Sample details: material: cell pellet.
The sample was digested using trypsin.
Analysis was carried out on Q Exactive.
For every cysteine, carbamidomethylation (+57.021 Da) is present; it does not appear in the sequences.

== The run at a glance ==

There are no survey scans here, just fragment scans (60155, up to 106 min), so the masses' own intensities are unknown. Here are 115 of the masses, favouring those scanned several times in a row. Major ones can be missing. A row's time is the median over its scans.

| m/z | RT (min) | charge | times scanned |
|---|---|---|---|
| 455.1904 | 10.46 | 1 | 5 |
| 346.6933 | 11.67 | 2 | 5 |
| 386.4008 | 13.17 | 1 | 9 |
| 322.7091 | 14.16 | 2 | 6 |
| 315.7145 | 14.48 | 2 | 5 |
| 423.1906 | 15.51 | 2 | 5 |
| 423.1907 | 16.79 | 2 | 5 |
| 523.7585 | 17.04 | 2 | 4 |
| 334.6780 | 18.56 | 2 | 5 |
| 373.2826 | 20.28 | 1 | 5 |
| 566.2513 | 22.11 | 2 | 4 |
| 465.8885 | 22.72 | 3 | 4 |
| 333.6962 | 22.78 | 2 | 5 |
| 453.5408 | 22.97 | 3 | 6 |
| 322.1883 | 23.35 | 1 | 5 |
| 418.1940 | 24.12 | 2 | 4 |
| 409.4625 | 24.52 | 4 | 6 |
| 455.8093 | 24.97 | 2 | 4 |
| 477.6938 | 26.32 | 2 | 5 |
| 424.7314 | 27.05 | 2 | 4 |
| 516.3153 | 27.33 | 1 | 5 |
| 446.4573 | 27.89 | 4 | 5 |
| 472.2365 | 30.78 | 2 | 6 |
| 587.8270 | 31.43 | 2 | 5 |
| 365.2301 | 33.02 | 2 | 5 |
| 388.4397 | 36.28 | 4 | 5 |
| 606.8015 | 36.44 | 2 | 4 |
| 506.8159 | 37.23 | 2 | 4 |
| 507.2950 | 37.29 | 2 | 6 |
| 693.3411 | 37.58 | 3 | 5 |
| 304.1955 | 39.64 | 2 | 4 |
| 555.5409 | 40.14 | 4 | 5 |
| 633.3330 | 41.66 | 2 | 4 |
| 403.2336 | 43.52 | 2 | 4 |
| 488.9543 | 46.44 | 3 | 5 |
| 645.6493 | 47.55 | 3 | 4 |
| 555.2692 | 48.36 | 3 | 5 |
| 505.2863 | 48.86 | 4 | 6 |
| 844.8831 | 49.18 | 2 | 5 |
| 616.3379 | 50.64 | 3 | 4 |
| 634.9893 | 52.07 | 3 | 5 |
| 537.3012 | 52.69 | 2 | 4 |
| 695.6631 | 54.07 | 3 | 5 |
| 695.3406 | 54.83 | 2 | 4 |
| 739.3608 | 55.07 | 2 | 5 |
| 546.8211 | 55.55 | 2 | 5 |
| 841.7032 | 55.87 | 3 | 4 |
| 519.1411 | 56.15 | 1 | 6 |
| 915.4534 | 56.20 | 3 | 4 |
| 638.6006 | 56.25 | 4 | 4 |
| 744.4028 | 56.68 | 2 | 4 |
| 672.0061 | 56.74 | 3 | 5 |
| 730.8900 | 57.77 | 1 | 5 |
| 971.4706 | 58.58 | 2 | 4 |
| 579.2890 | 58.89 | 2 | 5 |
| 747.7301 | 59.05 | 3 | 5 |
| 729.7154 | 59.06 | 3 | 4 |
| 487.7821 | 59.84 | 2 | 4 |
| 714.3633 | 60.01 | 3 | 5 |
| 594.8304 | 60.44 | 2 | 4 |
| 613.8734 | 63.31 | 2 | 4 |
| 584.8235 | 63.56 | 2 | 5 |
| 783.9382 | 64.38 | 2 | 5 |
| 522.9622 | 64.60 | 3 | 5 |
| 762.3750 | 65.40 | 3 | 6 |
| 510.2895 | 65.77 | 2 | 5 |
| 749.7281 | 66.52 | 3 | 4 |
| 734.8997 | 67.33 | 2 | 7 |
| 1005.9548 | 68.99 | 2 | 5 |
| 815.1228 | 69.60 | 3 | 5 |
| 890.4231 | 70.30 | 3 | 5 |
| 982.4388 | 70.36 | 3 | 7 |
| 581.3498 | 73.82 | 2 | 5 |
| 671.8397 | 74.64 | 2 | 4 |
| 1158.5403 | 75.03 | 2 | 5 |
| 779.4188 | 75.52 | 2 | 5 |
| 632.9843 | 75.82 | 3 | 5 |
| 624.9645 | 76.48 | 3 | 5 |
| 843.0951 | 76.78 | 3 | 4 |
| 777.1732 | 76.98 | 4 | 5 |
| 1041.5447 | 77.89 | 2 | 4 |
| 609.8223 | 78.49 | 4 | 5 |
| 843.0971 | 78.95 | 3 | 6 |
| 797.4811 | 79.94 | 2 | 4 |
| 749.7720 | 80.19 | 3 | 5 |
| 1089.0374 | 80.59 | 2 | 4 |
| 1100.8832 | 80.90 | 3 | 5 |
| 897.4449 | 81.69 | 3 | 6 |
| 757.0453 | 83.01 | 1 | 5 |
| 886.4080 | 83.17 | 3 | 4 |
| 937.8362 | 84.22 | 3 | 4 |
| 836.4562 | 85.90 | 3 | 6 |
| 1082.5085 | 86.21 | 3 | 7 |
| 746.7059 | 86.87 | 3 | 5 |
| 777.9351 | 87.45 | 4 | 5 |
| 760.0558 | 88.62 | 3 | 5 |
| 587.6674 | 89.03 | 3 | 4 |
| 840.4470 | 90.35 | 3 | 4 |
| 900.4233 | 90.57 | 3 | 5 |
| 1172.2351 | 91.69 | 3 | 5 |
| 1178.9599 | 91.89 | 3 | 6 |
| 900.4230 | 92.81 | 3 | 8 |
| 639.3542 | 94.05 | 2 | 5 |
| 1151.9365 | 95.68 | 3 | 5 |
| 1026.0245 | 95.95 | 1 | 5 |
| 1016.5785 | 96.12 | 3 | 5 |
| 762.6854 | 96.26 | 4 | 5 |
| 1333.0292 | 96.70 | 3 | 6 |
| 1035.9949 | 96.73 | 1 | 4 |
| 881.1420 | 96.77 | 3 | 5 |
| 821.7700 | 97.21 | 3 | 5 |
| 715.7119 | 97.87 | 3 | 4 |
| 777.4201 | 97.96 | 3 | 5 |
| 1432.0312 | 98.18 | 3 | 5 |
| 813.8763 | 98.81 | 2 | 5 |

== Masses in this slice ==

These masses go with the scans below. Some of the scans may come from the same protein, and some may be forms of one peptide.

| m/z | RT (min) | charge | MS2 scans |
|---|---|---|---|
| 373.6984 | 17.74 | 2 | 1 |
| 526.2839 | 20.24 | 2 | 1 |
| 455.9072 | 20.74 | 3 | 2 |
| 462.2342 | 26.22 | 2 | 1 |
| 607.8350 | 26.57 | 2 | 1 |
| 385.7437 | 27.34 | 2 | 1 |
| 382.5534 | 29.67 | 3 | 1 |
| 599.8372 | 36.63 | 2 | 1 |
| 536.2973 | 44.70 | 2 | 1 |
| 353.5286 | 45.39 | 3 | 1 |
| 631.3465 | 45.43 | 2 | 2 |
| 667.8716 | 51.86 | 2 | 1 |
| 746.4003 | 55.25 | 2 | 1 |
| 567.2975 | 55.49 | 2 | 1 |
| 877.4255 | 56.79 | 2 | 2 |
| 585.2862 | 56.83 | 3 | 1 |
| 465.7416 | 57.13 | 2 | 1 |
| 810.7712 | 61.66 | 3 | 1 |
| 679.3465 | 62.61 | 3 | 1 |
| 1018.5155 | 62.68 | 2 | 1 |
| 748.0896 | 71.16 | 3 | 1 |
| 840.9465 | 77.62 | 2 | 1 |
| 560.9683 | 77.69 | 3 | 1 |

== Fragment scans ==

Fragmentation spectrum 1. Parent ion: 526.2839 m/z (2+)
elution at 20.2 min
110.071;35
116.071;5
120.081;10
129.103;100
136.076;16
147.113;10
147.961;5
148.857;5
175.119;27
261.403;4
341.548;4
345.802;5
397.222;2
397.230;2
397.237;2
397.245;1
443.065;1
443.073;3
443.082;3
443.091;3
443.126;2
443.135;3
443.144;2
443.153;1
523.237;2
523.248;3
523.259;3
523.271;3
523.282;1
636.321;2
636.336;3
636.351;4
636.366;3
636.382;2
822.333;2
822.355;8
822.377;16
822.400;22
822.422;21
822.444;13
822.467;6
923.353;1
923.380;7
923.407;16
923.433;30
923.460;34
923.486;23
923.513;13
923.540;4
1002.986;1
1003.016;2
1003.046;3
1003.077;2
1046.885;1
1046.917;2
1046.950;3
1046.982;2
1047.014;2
Peak identities:
y1	175.119
y4	523.259
y5	636.351
y7	822.400
y8	923.460
immonium Y	136.076
Suggested sequence: KTGELGQYR - 0.95

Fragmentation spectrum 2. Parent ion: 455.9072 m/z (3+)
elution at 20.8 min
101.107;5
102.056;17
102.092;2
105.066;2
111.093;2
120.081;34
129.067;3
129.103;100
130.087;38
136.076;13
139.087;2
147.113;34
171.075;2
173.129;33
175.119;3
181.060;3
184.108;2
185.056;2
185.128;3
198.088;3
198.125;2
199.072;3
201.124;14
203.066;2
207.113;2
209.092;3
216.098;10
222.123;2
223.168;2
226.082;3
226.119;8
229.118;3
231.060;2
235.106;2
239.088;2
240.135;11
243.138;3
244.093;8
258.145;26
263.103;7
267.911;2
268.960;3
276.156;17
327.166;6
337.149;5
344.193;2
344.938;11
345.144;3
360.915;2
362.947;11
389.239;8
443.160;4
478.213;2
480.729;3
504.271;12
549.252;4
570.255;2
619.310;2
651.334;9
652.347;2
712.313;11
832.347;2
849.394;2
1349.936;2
Peak identities:
y1	147.113
y2	276.156
y3	389.239
y4	504.271
y5	651.334
y10(2+)	619.310
b3	344.193
y1-H2O	129.103
y1-NH3	130.087
y2-H2O	258.145
b3-NH3	327.166
b5-NH3	570.255
b8-NH3(2+)	480.729
a1	101.107
TNE internal	345.144
immonium E	102.056
immonium F	120.081
Suggested sequence: KTNENKFDIEK - 0.99

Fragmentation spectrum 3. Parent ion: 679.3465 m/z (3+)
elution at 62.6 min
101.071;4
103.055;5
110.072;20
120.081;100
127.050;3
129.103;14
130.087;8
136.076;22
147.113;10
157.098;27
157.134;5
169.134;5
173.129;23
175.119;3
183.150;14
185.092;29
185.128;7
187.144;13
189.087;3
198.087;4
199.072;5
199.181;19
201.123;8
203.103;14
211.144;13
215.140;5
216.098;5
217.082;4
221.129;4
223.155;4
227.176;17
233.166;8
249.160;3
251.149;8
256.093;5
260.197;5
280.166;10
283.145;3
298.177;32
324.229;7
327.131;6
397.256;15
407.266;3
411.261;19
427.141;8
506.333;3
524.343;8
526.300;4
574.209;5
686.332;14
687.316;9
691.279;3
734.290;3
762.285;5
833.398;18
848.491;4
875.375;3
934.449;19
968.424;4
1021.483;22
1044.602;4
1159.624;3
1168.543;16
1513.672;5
Peak identities:
y1	147.113
y2	260.197
y3	397.256
y4	526.300
y5	686.332
y6	833.398
y7	934.449
y8	1021.483
y9	1168.543
b2	185.092
b3	298.177
b4	411.261
b5	524.343
y1-H2O	129.103
y1-NH3	130.087
b3-H2O	280.166
b5-H2O	506.333
a2	157.098
IA-CO internal	157.134
PI-CO internal	183.150
IA internal	185.128
ST internal	189.087
AGS-H2O internal	198.087
SE-H2O internal	199.072
IL-CO internal	199.181
PI internal	211.144
AGS internal	216.098
SE internal	217.082
HL-CO internal	223.155
IL internal	227.176
HL internal	251.149
PIL internal	324.229
CEH internal	427.141
FCEH internal	574.209
immonium H	110.072
immonium F	120.081
Suggested sequence: SPILIAGSEFSTFCEHLK - 0.99

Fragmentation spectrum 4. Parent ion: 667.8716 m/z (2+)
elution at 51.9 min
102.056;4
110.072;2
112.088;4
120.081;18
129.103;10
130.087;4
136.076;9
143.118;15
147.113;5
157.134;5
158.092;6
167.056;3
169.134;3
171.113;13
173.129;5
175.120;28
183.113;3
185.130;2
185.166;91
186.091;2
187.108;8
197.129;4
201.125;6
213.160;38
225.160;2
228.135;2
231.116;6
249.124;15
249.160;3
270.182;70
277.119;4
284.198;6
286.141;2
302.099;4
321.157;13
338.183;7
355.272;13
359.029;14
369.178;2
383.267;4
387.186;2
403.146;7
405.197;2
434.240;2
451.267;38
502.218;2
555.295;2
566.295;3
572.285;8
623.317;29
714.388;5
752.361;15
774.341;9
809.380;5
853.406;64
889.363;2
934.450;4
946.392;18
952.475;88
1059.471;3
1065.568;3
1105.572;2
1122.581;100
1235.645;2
Peak identities:
y1	175.120
y2	338.183
y3	451.267
y4	566.295
y5	623.317
y6	752.361
y7	853.406
y8	952.475
y9	1065.568
y10	1122.581
b2	213.160
b3	270.182
b4	383.267
y1-NH3	158.092
y2-NH3	321.157
y3-NH3	434.240
a2	185.166
a4	355.272
IG-CO internal	143.118
IG internal	171.113
VT-CO internal	173.129
VT-H2O internal	183.113
VT internal	201.125
IGI internal	284.198
GDI internal	286.141
EGD internal	302.099
VTEG internal	387.186
TEGD internal	403.146
immonium E	102.056
immonium R-NH3	112.088
immonium Y	136.076
Suggested sequence: VIGIVTEGDIYR - 0.99

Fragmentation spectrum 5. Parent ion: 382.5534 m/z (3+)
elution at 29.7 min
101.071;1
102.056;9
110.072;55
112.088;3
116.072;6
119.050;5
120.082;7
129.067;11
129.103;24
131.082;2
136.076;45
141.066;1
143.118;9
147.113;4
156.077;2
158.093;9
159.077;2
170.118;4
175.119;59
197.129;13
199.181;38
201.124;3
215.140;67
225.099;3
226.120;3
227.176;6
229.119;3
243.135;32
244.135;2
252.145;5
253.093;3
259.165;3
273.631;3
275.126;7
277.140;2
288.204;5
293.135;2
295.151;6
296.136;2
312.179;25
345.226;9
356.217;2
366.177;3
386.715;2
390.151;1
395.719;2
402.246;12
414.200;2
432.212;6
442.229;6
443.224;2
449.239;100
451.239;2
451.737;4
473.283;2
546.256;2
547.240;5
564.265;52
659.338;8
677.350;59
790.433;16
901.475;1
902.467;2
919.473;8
Peak identities:
y1	175.119
y2	312.179
y3	449.239
y4	564.265
y5	677.350
y6	790.433
y6(2+)	395.719
y7	919.473
b2	227.176
b3	356.217
y1-NH3	158.093
y2-NH3	295.151
y3-NH3	432.212
y4-H2O	546.256
y4-NH3	547.240
y4-H2O(2+)	273.631
y5-H2O	659.338
y6-H2O(2+)	386.715
y7-H2O	901.475
y7-H2O(2+)	451.239
a2	199.181
ID-CO internal	201.124
IE-CO internal	215.140
DH-CO internal	225.099
ID internal	229.119
IE internal	243.135
DH internal	253.093
HH internal	275.126
IDH internal	366.177
DHH internal	390.151
immonium E	102.056
immonium H	110.072
immonium R-NH3	112.088
Suggested sequence: IIEIIDHHR - 0.99

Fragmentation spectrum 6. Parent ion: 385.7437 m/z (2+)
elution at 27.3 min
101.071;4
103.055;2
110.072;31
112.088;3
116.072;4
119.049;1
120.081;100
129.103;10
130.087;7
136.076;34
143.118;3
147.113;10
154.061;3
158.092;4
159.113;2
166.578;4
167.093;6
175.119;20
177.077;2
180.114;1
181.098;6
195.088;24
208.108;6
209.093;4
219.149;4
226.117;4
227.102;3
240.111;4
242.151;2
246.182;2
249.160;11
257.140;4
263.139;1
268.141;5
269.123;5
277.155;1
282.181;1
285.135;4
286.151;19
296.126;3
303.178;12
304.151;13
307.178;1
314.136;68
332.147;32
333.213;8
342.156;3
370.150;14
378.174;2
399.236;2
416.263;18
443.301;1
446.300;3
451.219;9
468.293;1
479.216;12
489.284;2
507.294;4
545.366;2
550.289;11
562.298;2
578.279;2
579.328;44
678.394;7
Peak identities:
y1	147.113
y2	246.182
y3	333.213
y4	446.300
y5	545.366
b2	226.117
y1-H2O	129.103
y1-NH3	130.087
b2-H2O	208.108
b2-NH3	209.093
b3-H2O	307.178
b5-H2O	507.294
a1	101.071
Suggested sequence: QPVISVK - 0.90

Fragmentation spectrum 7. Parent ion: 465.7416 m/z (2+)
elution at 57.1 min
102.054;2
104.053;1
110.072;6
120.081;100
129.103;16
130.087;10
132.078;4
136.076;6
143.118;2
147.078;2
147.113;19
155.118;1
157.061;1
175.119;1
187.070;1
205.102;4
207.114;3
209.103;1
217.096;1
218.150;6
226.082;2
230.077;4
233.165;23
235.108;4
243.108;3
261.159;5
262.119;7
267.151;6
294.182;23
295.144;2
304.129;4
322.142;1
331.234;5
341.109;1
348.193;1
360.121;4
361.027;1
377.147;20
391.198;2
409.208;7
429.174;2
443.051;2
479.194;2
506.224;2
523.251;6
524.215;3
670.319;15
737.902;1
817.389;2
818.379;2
Peak identities:
y1	147.113
y2	294.182
y3	409.208
y4	523.251
y5	670.319
y6	817.389
b2	261.159
y1-H2O	129.103
y1-NH3	130.087
y3-H2O	391.198
y4-NH3	506.224
a2	233.165
ND internal	230.077
FN internal	262.119
FF-CO internal	267.151
FF internal	295.144
FND internal	377.147
FFND internal	524.215
immonium F	120.081
Suggested sequence: LFFNDFK - 0.99

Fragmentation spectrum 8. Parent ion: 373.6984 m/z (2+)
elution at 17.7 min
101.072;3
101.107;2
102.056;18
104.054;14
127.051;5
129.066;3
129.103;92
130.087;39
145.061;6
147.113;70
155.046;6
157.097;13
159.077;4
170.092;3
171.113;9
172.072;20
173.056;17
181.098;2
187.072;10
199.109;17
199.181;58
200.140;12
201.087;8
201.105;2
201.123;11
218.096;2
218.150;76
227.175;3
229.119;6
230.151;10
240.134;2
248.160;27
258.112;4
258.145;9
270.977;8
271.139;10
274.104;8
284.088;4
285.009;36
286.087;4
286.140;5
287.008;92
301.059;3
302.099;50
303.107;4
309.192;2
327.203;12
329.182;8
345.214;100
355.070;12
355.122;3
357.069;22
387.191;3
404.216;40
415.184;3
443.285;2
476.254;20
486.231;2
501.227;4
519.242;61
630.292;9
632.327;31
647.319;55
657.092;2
Peak identities:
y1	147.113
y2	248.160
y3	345.214
y4	476.254
y6	647.319
b2	157.097
b3	271.139
y1-NH3	130.087
y2-H2O	230.151
y3-H2O	327.203
y6-NH3	630.292
a2	129.103
immonium K	101.107
immonium M	104.054
Suggested sequence: VGNMPTK - 0.99

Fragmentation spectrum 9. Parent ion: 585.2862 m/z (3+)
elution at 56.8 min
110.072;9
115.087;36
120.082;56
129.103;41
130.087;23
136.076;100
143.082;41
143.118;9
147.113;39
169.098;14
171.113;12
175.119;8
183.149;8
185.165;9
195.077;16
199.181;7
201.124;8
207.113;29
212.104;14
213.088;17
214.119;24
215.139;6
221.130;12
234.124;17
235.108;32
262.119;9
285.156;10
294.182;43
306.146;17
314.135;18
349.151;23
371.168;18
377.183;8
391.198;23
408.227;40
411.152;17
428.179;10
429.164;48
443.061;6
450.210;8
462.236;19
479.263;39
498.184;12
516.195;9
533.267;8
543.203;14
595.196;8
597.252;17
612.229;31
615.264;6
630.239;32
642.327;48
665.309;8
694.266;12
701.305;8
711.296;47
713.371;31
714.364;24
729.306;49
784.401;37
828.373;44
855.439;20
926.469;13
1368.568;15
Peak identities:
y1	147.113
y2	294.182
y3	408.227
y4	479.263
y5	642.327
y6	713.371
y7	784.401
y8	855.439
y9	926.469
y14(2+)	714.364
b2	212.104
b4	428.179
b5	543.203
b6	630.239
b7	729.306
b8	828.373
y1-H2O	129.103
y1-NH3	130.087
y3-NH3	391.198
y4-NH3	462.236
b2-NH3	195.077
b4-NH3	411.152
b6-H2O	612.229
b7-H2O	711.296
AA-CO internal	115.087
AA internal	143.082
VA-CO internal	143.118
VA internal	171.113
AY-CO internal	207.113
PD internal	213.088
AAA internal	214.119
NF-CO internal	234.124
AY internal	235.108
NF internal	262.119
AAAA internal	285.156
AAY internal	306.146
PDT internal	314.135
YAN internal	349.151
AAAY internal	377.183
PDTD internal	429.164
PDTDS internal	516.195
PDTDSV internal	615.264
immonium F	120.082
immonium Y	136.076
Suggested sequence: NPDTDSVVAAAAYANFK - 0.99

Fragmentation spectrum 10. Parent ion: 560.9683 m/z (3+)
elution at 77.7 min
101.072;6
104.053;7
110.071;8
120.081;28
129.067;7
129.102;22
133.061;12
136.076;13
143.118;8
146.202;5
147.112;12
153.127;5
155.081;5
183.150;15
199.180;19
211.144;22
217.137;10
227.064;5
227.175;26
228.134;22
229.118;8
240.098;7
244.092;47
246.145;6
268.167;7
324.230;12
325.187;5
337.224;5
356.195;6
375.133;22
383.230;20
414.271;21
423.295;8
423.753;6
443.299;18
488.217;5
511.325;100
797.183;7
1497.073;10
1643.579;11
Peak identities:
y1	147.112
y4	414.271
y5	511.325
b2	244.092
b3	375.133
b4	488.217
y1-H2O	129.102
b2-NH3	227.064
PGL internal	268.167
LNP internal	325.187
immonium Q	101.072
immonium M	104.053
Suggested sequence: DQMLNPLNMLPPGLK - 0.90

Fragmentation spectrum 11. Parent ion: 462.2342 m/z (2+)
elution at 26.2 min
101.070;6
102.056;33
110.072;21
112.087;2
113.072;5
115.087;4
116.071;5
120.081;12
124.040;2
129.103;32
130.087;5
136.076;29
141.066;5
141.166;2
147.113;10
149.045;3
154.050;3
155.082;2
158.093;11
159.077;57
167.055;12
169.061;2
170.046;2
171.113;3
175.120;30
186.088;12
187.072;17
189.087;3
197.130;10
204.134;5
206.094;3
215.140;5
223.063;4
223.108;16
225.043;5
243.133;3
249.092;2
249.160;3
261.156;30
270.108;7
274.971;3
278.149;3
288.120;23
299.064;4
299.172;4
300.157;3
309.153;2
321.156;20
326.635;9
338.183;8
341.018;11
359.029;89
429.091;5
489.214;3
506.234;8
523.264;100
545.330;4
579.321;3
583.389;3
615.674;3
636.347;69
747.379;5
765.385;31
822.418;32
Against scan 1, the neutral mass is about 128.10 Da lighter. Shared peaks include scan 1's y1, y4, y5 and y7.
Peak identities:
y1	175.120
y2	338.183
y4	523.264
y5	636.347
y6	765.385
y7	822.418
b2	159.077
b3	288.120
y1-NH3	158.093
y2-NH3	321.156
y4-NH3	506.234
y6-H2O	747.379
b2-H2O	141.066
b3-H2O	270.108
GE-H2O internal	169.061
LG internal	171.113
GQ internal	186.088
GE internal	187.072
EL-CO internal	215.140
EL internal	243.133
LGQ internal	299.172
GEL internal	300.157
immonium Q	101.070
immonium E	102.056
immonium R-NH3	112.087
immonium Y	136.076
Suggested sequence: TGELGQYR - 0.99

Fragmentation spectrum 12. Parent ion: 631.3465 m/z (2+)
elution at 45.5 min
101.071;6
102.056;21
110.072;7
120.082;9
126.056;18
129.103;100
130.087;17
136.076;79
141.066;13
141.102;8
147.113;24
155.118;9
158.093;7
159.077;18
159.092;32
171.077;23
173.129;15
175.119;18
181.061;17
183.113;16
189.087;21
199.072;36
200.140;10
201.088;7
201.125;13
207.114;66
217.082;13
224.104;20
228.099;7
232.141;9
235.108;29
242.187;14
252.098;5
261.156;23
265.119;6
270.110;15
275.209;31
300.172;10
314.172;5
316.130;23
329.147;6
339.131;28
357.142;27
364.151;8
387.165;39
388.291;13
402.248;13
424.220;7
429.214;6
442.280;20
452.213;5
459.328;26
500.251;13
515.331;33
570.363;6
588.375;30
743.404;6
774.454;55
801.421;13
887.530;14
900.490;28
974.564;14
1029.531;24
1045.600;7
Peak identities:
y1	147.113
y2	275.209
y3	388.291
y4	459.328
y5	588.375
y6	774.454
y7	887.530
y8	974.564
y9	1045.600
b2	217.082
y1-H2O	129.103
y1-NH3	130.087
y5-H2O	570.363
b2-H2O	199.072
b3-H2O	270.110
b4-H2O	357.142
a1	102.056
a2	189.087
EAL internal	314.172
WEA internal	387.165
LWE internal	429.214
LWEA internal	500.251
immonium W	159.092
Suggested sequence: ESASLWEALKK - 0.99

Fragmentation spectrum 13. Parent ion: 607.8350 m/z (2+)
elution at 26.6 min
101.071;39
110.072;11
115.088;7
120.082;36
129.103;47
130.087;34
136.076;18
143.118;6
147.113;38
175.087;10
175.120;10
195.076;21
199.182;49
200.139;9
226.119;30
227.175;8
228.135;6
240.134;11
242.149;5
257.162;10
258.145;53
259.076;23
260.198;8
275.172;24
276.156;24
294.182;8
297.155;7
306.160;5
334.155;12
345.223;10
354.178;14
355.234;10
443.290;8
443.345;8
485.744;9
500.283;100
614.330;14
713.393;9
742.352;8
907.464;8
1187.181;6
Peak identities:
y1	147.113
y2	275.172
y4	500.283
y5	614.330
y6	713.393
b2	227.175
b3	355.234
y1-H2O	129.103
y1-NH3	130.087
y2-H2O	257.162
y2-NH3	258.145
a2	199.182
PQ internal	226.119
LQ internal	242.149
PQQ internal	354.178
immonium Q	101.071
Suggested sequence: ILQM(+15.99)VNPQQK - 0.99

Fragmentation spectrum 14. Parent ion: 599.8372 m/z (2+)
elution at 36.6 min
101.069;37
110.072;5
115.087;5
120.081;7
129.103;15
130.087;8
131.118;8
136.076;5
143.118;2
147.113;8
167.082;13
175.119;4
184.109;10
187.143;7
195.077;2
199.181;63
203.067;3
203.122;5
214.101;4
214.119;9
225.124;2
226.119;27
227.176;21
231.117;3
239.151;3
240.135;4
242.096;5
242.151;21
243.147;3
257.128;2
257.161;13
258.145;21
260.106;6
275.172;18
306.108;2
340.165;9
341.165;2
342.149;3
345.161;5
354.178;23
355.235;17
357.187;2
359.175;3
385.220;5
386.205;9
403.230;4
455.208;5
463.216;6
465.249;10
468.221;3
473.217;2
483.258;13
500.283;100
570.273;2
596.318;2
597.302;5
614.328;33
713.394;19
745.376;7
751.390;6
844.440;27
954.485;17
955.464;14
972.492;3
Compared with scan 13, the neutral mass is about 16.00 Da lighter. Shared peaks include scan 13's b2, b3, y1, y2, y4, y5 and y6.
Peak identities:
y1	147.113
y2	275.172
y3	403.230
y4	500.283
y5	614.328
y6	713.394
y7	844.440
y8	972.492
b2	227.176
b3	355.235
y1-H2O	129.103
y1-NH3	130.087
y2-H2O	257.161
y2-NH3	258.145
y3-H2O	385.220
y3-NH3	386.205
y4-NH3	483.258
y5-NH3	597.302
y8-NH3	955.464
a2	199.181
MV-CO internal	203.122
VN internal	214.119
PQ internal	226.119
MV internal	231.117
LQ internal	242.151
QM internal	260.106
MVN internal	345.161
PQQ internal	354.178
QMV internal	359.175
NPQQ internal	468.221
QMVN internal	473.217
Suggested sequence: ILQMVNPQQK - 0.99

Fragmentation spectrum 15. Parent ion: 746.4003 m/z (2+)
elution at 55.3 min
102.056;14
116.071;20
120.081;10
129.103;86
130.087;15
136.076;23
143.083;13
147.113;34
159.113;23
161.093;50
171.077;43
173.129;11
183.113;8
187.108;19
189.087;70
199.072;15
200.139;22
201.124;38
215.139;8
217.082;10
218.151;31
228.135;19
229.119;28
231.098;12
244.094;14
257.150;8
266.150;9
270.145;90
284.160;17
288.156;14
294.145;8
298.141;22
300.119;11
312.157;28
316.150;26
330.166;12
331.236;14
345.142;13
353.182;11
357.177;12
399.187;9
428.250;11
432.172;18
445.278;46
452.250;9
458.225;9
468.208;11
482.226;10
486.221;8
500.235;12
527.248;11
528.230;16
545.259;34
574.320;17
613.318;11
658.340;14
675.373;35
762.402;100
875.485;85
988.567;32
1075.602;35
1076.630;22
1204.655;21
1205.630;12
Peak identities:
y1	147.113
y2	218.151
y3	331.236
y4	445.278
y5	574.320
y6	675.373
y7	762.402
y8	875.485
y9	988.567
y10	1075.602
y11	1204.655
b2	189.087
b3	288.156
y1-H2O	129.103
y1-NH3	130.087
y2-H2O	200.139
y2-NH3	201.124
y4-NH3	428.250
y6-NH3	658.340
b2-H2O	171.077
b3-H2O	270.145
b4-H2O	399.187
b5-H2O	486.221
a2	161.093
SV-CO internal	159.113
SV internal	187.108
ES-H2O internal	199.072
ES internal	217.082
NL internal	228.135
VE internal	229.119
TE internal	231.098
EN internal	244.094
SVE-H2O internal	298.141
ESL-H2O internal	312.157
SVE internal	316.150
ESL internal	330.166
TEN internal	345.142
ENL internal	357.177
STEN internal	432.172
TENL internal	458.225
immonium E	102.056
Suggested sequence: TSVESLLSTENLAK - 0.99

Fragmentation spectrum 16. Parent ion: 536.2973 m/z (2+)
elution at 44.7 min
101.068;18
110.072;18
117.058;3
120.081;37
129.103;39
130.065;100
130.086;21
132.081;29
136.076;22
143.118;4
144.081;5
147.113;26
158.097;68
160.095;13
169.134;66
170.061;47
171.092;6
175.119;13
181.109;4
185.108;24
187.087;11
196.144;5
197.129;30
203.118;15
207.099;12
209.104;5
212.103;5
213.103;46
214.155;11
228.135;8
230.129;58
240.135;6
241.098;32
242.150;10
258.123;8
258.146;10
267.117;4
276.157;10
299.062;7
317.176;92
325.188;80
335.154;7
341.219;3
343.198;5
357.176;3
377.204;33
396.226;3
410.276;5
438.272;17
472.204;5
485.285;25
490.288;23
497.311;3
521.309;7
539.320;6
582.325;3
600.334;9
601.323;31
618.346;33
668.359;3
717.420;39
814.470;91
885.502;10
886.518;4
Peak identities:
y1	147.113
y2	276.157
y3	377.204
y4	490.288
y5	618.346
y6	717.420
y7	814.470
y8	885.502
b2	258.123
y1-H2O	129.103
y1-NH3	130.086
y2-H2O	258.146
y5-H2O	600.334
y5-NH3	601.323
a2	230.129
PVQ internal	325.188
VQL internal	341.219
QLT internal	343.198
APVQ internal	396.226
PVQL internal	438.272
PVQLT internal	539.320
PVQLTE internal	668.359
Suggested sequence: WAPVQLTEK - 0.99

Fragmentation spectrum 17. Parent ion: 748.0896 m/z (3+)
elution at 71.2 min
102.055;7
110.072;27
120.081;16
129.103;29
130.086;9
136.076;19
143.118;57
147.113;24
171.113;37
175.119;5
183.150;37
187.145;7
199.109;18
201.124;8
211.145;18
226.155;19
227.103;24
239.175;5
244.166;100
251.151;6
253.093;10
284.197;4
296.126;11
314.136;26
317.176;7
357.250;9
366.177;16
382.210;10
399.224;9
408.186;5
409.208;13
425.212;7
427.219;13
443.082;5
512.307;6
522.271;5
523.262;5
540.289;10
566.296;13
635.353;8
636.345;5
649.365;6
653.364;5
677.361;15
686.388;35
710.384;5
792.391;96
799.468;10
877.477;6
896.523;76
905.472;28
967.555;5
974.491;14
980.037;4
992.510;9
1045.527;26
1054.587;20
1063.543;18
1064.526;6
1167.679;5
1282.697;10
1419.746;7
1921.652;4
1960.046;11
Peak identities:
y1	147.113
y2	244.166
y3	357.250
y7	686.388
y8	799.468
y9	896.523
y10	967.555
y11	1054.587
y12	1167.679
y13	1282.697
y14	1419.746
y14(2+)	710.384
y19(2+)	980.037
b2	171.113
b3	284.197
y1-H2O	129.103
y1-NH3	130.086
y2-H2O	226.155
a2	143.118
IP-CO internal	183.150
PE-CO internal	199.109
SI internal	201.124
IP internal	211.145
PE internal	227.103
LH internal	251.151
HD internal	253.093
PES-H2O internal	296.126
PES internal	314.136
LHD internal	366.177
PIGN internal	382.210
IPES internal	427.219
PESILH internal	677.361
immonium E	102.055
immonium H	110.072
Suggested sequence: GLIPESILHDISAPIGNASLPK - 0.99

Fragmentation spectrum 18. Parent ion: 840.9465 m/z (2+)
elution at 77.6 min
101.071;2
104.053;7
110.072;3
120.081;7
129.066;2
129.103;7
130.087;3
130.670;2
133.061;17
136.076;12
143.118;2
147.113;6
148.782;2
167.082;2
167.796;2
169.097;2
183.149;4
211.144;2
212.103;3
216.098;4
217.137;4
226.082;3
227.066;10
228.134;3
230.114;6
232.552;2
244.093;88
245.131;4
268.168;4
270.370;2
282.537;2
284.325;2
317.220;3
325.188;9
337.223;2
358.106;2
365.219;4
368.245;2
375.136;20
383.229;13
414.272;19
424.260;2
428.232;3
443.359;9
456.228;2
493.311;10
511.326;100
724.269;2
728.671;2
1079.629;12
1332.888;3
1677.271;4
The same neutral mass as scan 10, in a different charge state and at about the same time. Shared peaks include scan 10's b2, b3, y1, y4 and y5.
Peak identities:
y1	147.113
y3	317.220
y4	414.272
y5	511.326
y10	1079.629
b2	244.093
b3	375.136
y1-H2O	129.103
y1-NH3	130.087
b2-H2O	226.082
b2-NH3	227.066
b3-NH3	358.106
a2	216.098
PL-CO internal	183.149
PL internal	211.144
NP internal	212.103
ML-CO internal	217.137
LN internal	228.134
ML internal	245.131
PGL internal	268.168
LNP internal	325.188
LPPG internal	365.219
MLNP internal	456.228
immonium Q	101.071
immonium M	104.053
Suggested sequence: DQMLNPLNMLPPGLK - 0.99

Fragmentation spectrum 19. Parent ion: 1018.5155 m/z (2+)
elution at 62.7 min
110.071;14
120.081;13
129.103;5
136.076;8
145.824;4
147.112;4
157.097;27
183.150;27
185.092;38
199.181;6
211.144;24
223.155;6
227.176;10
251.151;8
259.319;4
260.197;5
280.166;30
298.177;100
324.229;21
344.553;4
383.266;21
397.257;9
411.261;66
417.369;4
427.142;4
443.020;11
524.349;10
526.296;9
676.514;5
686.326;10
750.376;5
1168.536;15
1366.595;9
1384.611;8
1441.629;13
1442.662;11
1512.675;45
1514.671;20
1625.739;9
Same neutral mass as scan 3, in a different charge state and at about the same time. Shared peaks include scan 3's b4, b5, y1, y2, y3, y4, y5 and y9.
Peak identities:
y1	147.112
y2	260.197
y3	397.257
y4	526.296
y5	686.326
y9	1168.536
y11	1384.611
y12	1441.629
y13	1512.675
y14	1625.739
b2	185.092
b3	298.177
b4	411.261
b5	524.349
y1-H2O	129.103
y11-H2O	1366.595
b3-H2O	280.166
a2	157.097
a4	383.266
PI-CO internal	183.150
IL-CO internal	199.181
PI internal	211.144
HL-CO internal	223.155
IL internal	227.176
HL internal	251.151
PIL internal	324.229
immonium H	110.071
immonium F	120.081
Suggested sequence: SPILIAGSEFSTFCEHLK - 0.99

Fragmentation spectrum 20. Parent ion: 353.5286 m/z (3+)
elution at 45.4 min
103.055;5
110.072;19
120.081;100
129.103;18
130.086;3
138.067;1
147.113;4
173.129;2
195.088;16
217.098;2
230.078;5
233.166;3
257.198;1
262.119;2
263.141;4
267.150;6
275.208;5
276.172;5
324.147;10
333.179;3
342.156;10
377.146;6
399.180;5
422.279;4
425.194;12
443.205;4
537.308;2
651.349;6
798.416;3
Against scan 7, this peptide measures about 128.10 Da heavier. Shared peaks include that scan's y1. Shifted by that mass: scan 7's y2 to 422.279 (y3 here), y3 to 537.308 (y4 here), y4 to 651.349 (y5 here), y5 to 798.416 (y6 here).
Peak identities:
y1	147.113
y2	275.208
y3	422.279
y4	537.308
y5	651.349
y6	798.416
y1-H2O	129.103
y1-NH3	130.086
y2-H2O	257.198
a2	233.166
ND internal	230.078
FN internal	262.119
FK internal	276.172
FND internal	377.146
immonium F	120.081
Suggested sequence: LFFNDFKK - 0.99

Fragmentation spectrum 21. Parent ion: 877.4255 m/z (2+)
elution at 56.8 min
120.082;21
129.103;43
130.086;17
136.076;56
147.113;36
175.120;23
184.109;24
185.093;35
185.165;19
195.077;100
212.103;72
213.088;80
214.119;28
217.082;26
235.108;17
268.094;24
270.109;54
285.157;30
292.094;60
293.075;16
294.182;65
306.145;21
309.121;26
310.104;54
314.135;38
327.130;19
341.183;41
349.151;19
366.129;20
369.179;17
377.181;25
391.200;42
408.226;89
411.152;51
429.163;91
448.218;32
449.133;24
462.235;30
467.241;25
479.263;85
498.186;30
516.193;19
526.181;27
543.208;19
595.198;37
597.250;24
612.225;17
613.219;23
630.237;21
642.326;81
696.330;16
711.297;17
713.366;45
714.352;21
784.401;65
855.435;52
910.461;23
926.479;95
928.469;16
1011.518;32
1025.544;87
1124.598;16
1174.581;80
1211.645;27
The same neutral mass as scan 9, at another charge and at about the same time. Recurring here: that scan's y2, y3, y4, y5, y6, y7, y8 and y9.
Peak identities:
y1	147.113
y2	294.182
y3	408.226
y4	479.263
y5	642.326
y6	713.366
y7	784.401
y8	855.435
y9	926.479
y10	1025.544
y12	1211.645
b2	212.103
b3	327.130
b5	543.208
b6	630.237
y1-H2O	129.103
y1-NH3	130.086
y3-NH3	391.200
y4-NH3	462.235
y6-NH3	696.330
b2-NH3	195.077
b3-H2O	309.121
b3-NH3	310.104
b4-NH3	411.152
b5-NH3	526.181
b6-H2O	612.225
b6-NH3	613.219
b7-H2O	711.297
a2	184.109
PD-CO internal	185.093
PD internal	213.088
AAA internal	214.119
DT internal	217.082
AY internal	235.108
AAAA internal	285.157
AAY internal	306.145
PDT internal	314.135
YAN internal	349.151
AAAY internal	377.181
PDTD internal	429.163
PDTDS internal	516.193
immonium F	120.082
immonium Y	136.076
Suggested sequence: NPDTDSVVAAAAYANFK - 0.99

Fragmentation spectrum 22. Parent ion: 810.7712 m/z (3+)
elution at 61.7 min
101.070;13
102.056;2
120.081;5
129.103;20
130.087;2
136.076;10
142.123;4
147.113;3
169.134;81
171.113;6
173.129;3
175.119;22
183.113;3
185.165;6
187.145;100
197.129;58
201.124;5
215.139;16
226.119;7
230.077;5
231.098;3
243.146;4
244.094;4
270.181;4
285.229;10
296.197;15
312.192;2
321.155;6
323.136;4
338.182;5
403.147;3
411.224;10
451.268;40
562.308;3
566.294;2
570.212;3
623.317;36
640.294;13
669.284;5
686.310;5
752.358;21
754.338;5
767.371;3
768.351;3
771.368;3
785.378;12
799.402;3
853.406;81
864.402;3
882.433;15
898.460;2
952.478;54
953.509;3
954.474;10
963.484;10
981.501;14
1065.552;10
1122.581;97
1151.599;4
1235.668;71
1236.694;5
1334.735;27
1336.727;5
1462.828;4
Against scan 4, the neutral mass is about 1095.56 Da heavier. Shared peaks include scan 4's y3, y4, y5, y6, y7, y8, y9 and y10.
Peak identities:
y1	175.119
y2	338.182
y3	451.268
y4	566.294
y5	623.317
y6	752.358
y7	853.406
y8	952.478
y9	1065.552
y10	1122.581
y11	1235.668
y12	1334.735
y13	1462.828
b2	215.139
b3	312.192
y2-NH3	321.155
b2-H2O	197.129
a2	187.145
IG internal	171.113
VT-CO internal	173.129
VT-H2O internal	183.113
VT internal	201.124
DN internal	230.077
TE internal	231.098
NK internal	243.146
VIG internal	270.181
PVV internal	296.197
TEGD internal	403.147
PVVD internal	411.224
PVVDND internal	640.294
immonium E	102.056
immonium Y	136.076
Suggested sequence: TLPVVDNDNKVIGIVTEGDIYR - 0.99

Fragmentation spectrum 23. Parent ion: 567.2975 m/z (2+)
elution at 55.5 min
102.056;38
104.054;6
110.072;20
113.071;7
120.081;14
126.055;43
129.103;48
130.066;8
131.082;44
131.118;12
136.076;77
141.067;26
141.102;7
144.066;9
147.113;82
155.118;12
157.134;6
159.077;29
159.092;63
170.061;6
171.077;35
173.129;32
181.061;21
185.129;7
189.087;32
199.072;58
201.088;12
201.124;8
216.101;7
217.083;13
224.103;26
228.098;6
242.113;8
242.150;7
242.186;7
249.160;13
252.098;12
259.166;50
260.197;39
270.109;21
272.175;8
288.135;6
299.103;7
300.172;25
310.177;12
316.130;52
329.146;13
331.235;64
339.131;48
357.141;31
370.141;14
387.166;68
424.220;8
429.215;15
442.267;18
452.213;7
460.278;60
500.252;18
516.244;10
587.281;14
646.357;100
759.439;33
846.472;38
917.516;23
Against scan 12, the neutral mass is about 128.10 Da lighter. Recurring here: that scan's b2 and y1. Shifted by that mass: that scan's y3 to 260.197 (y2 here), y4 to 331.235 (y3 here), y5 to 460.278 (y4 here), y6 to 646.357 (y5 here), y7 to 759.439 (y6 here).
Peak identities:
y1	147.113
y2	260.197
y3	331.235
y4	460.278
y5	646.357
y6	759.439
y7	846.472
y8	917.516
b2	217.083
y1-H2O	129.103
y2-H2O	242.186
y4-H2O	442.267
b2-H2O	199.072
b3-H2O	270.109
b4-H2O	357.141
a1	102.056
a2	189.087
SA-CO internal	131.082
SA-H2O internal	141.067
AL-CO internal	157.134
SA internal	159.077
SL-CO internal	173.129
AL internal	185.129
EA internal	201.088
SL internal	201.124
LW-CO internal	272.175
WE-CO internal	288.135
LW internal	300.172
WE internal	316.130
WEA internal	387.166
LWE internal	429.215
LWEA internal	500.252
SLWE internal	516.244
immonium W	159.092
Suggested sequence: ESASLWEALK - 0.99

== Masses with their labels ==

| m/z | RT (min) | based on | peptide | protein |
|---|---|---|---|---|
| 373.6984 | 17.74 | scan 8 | VGNMPTK | inorganic diphosphatase (A0A0B7H255) |
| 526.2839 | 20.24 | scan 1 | KTGELGQYR | DUF5723 domain-containing protein (A0A0B7H2A9) |
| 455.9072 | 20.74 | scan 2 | KTNENKFDIEK | DUF5723 domain-containing protein (A0A0B7H2A9) |
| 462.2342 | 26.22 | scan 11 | TGELGQYR | DUF5723 domain-containing protein (A0A0B7H2A9) |
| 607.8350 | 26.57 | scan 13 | ILQM(+15.99)VNPQQK | inorganic diphosphatase (A0A0B7H255) |
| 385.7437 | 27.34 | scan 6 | QPVISVK | inorganic diphosphatase (A0A0B7H255) |
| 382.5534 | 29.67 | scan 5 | IIEIIDHHR | inorganic diphosphatase (A0A0B7H255) |
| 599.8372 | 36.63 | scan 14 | ILQMVNPQQK | inorganic diphosphatase (A0A0B7H255) |
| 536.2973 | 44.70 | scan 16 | WAPVQLTEK | DUF5723 domain-containing protein (A0A0B7H2A9) |
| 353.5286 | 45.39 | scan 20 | LFFNDFKK | DUF5723 domain-containing protein (A0A0B7H2A9) |
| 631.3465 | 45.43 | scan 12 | ESASLWEALKK | inorganic diphosphatase (A0A0B7H255) |
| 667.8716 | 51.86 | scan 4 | VIGIVTEGDIYR | inorganic diphosphatase (A0A0B7H255) |
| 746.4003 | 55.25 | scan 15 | TSVESLLSTENLAK | DUF5723 domain-containing protein (A0A0B7H2A9) |
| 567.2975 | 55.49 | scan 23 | ESASLWEALK | inorganic diphosphatase (A0A0B7H255) |
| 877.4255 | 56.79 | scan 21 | NPDTDSVVAAAAYANFK | inorganic diphosphatase (A0A0B7H255) |
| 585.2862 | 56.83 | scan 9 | NPDTDSVVAAAAYANFK | inorganic diphosphatase (A0A0B7H255) |
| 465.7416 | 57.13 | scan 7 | LFFNDFK | DUF5723 domain-containing protein (A0A0B7H2A9) |
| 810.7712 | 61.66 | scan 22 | TLPVVDNDNKVIGIVTEGDIYR | inorganic diphosphatase (A0A0B7H255) |
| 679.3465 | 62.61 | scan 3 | SPILIAGSEFSTFCEHLK | inorganic diphosphatase (A0A0B7H255) |
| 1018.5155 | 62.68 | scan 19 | SPILIAGSEFSTFCEHLK | inorganic diphosphatase (A0A0B7H255) |
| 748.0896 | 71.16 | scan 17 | GLIPESILHDISAPIGNASLPK | DUF5723 domain-containing protein (A0A0B7H2A9) |
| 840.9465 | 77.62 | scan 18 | DQMLNPLNMLPPGLK | DUF5723 domain-containing protein (A0A0B7H2A9) |
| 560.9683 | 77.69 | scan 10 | DQMLNPLNMLPPGLK | DUF5723 domain-containing protein (A0A0B7H2A9) |

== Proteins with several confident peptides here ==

- Scans 1, 2, 7, 10, 11, 15, 16, 17, 18 and 20: 9 peptides of DUF5723 domain-containing protein (TPHV1_60064, A0A0B7H2A9, Treponema phagedenis). These scans cover residues 86-93, 239-261, 267-303, 486-496 and 559-567 of its 580 residues.
- Scans 3, 4, 5, 6, 8, 9, 12, 13, 14, 19, 21, 22 and 23: 10 peptides of inorganic diphosphatase (TPHV1_510063, A0A0B7H255, Treponema phagedenis). These scans cover residues 25-41, 89-106, 137-146, 176-193, 296-317 and 343-358 of its 563 residues.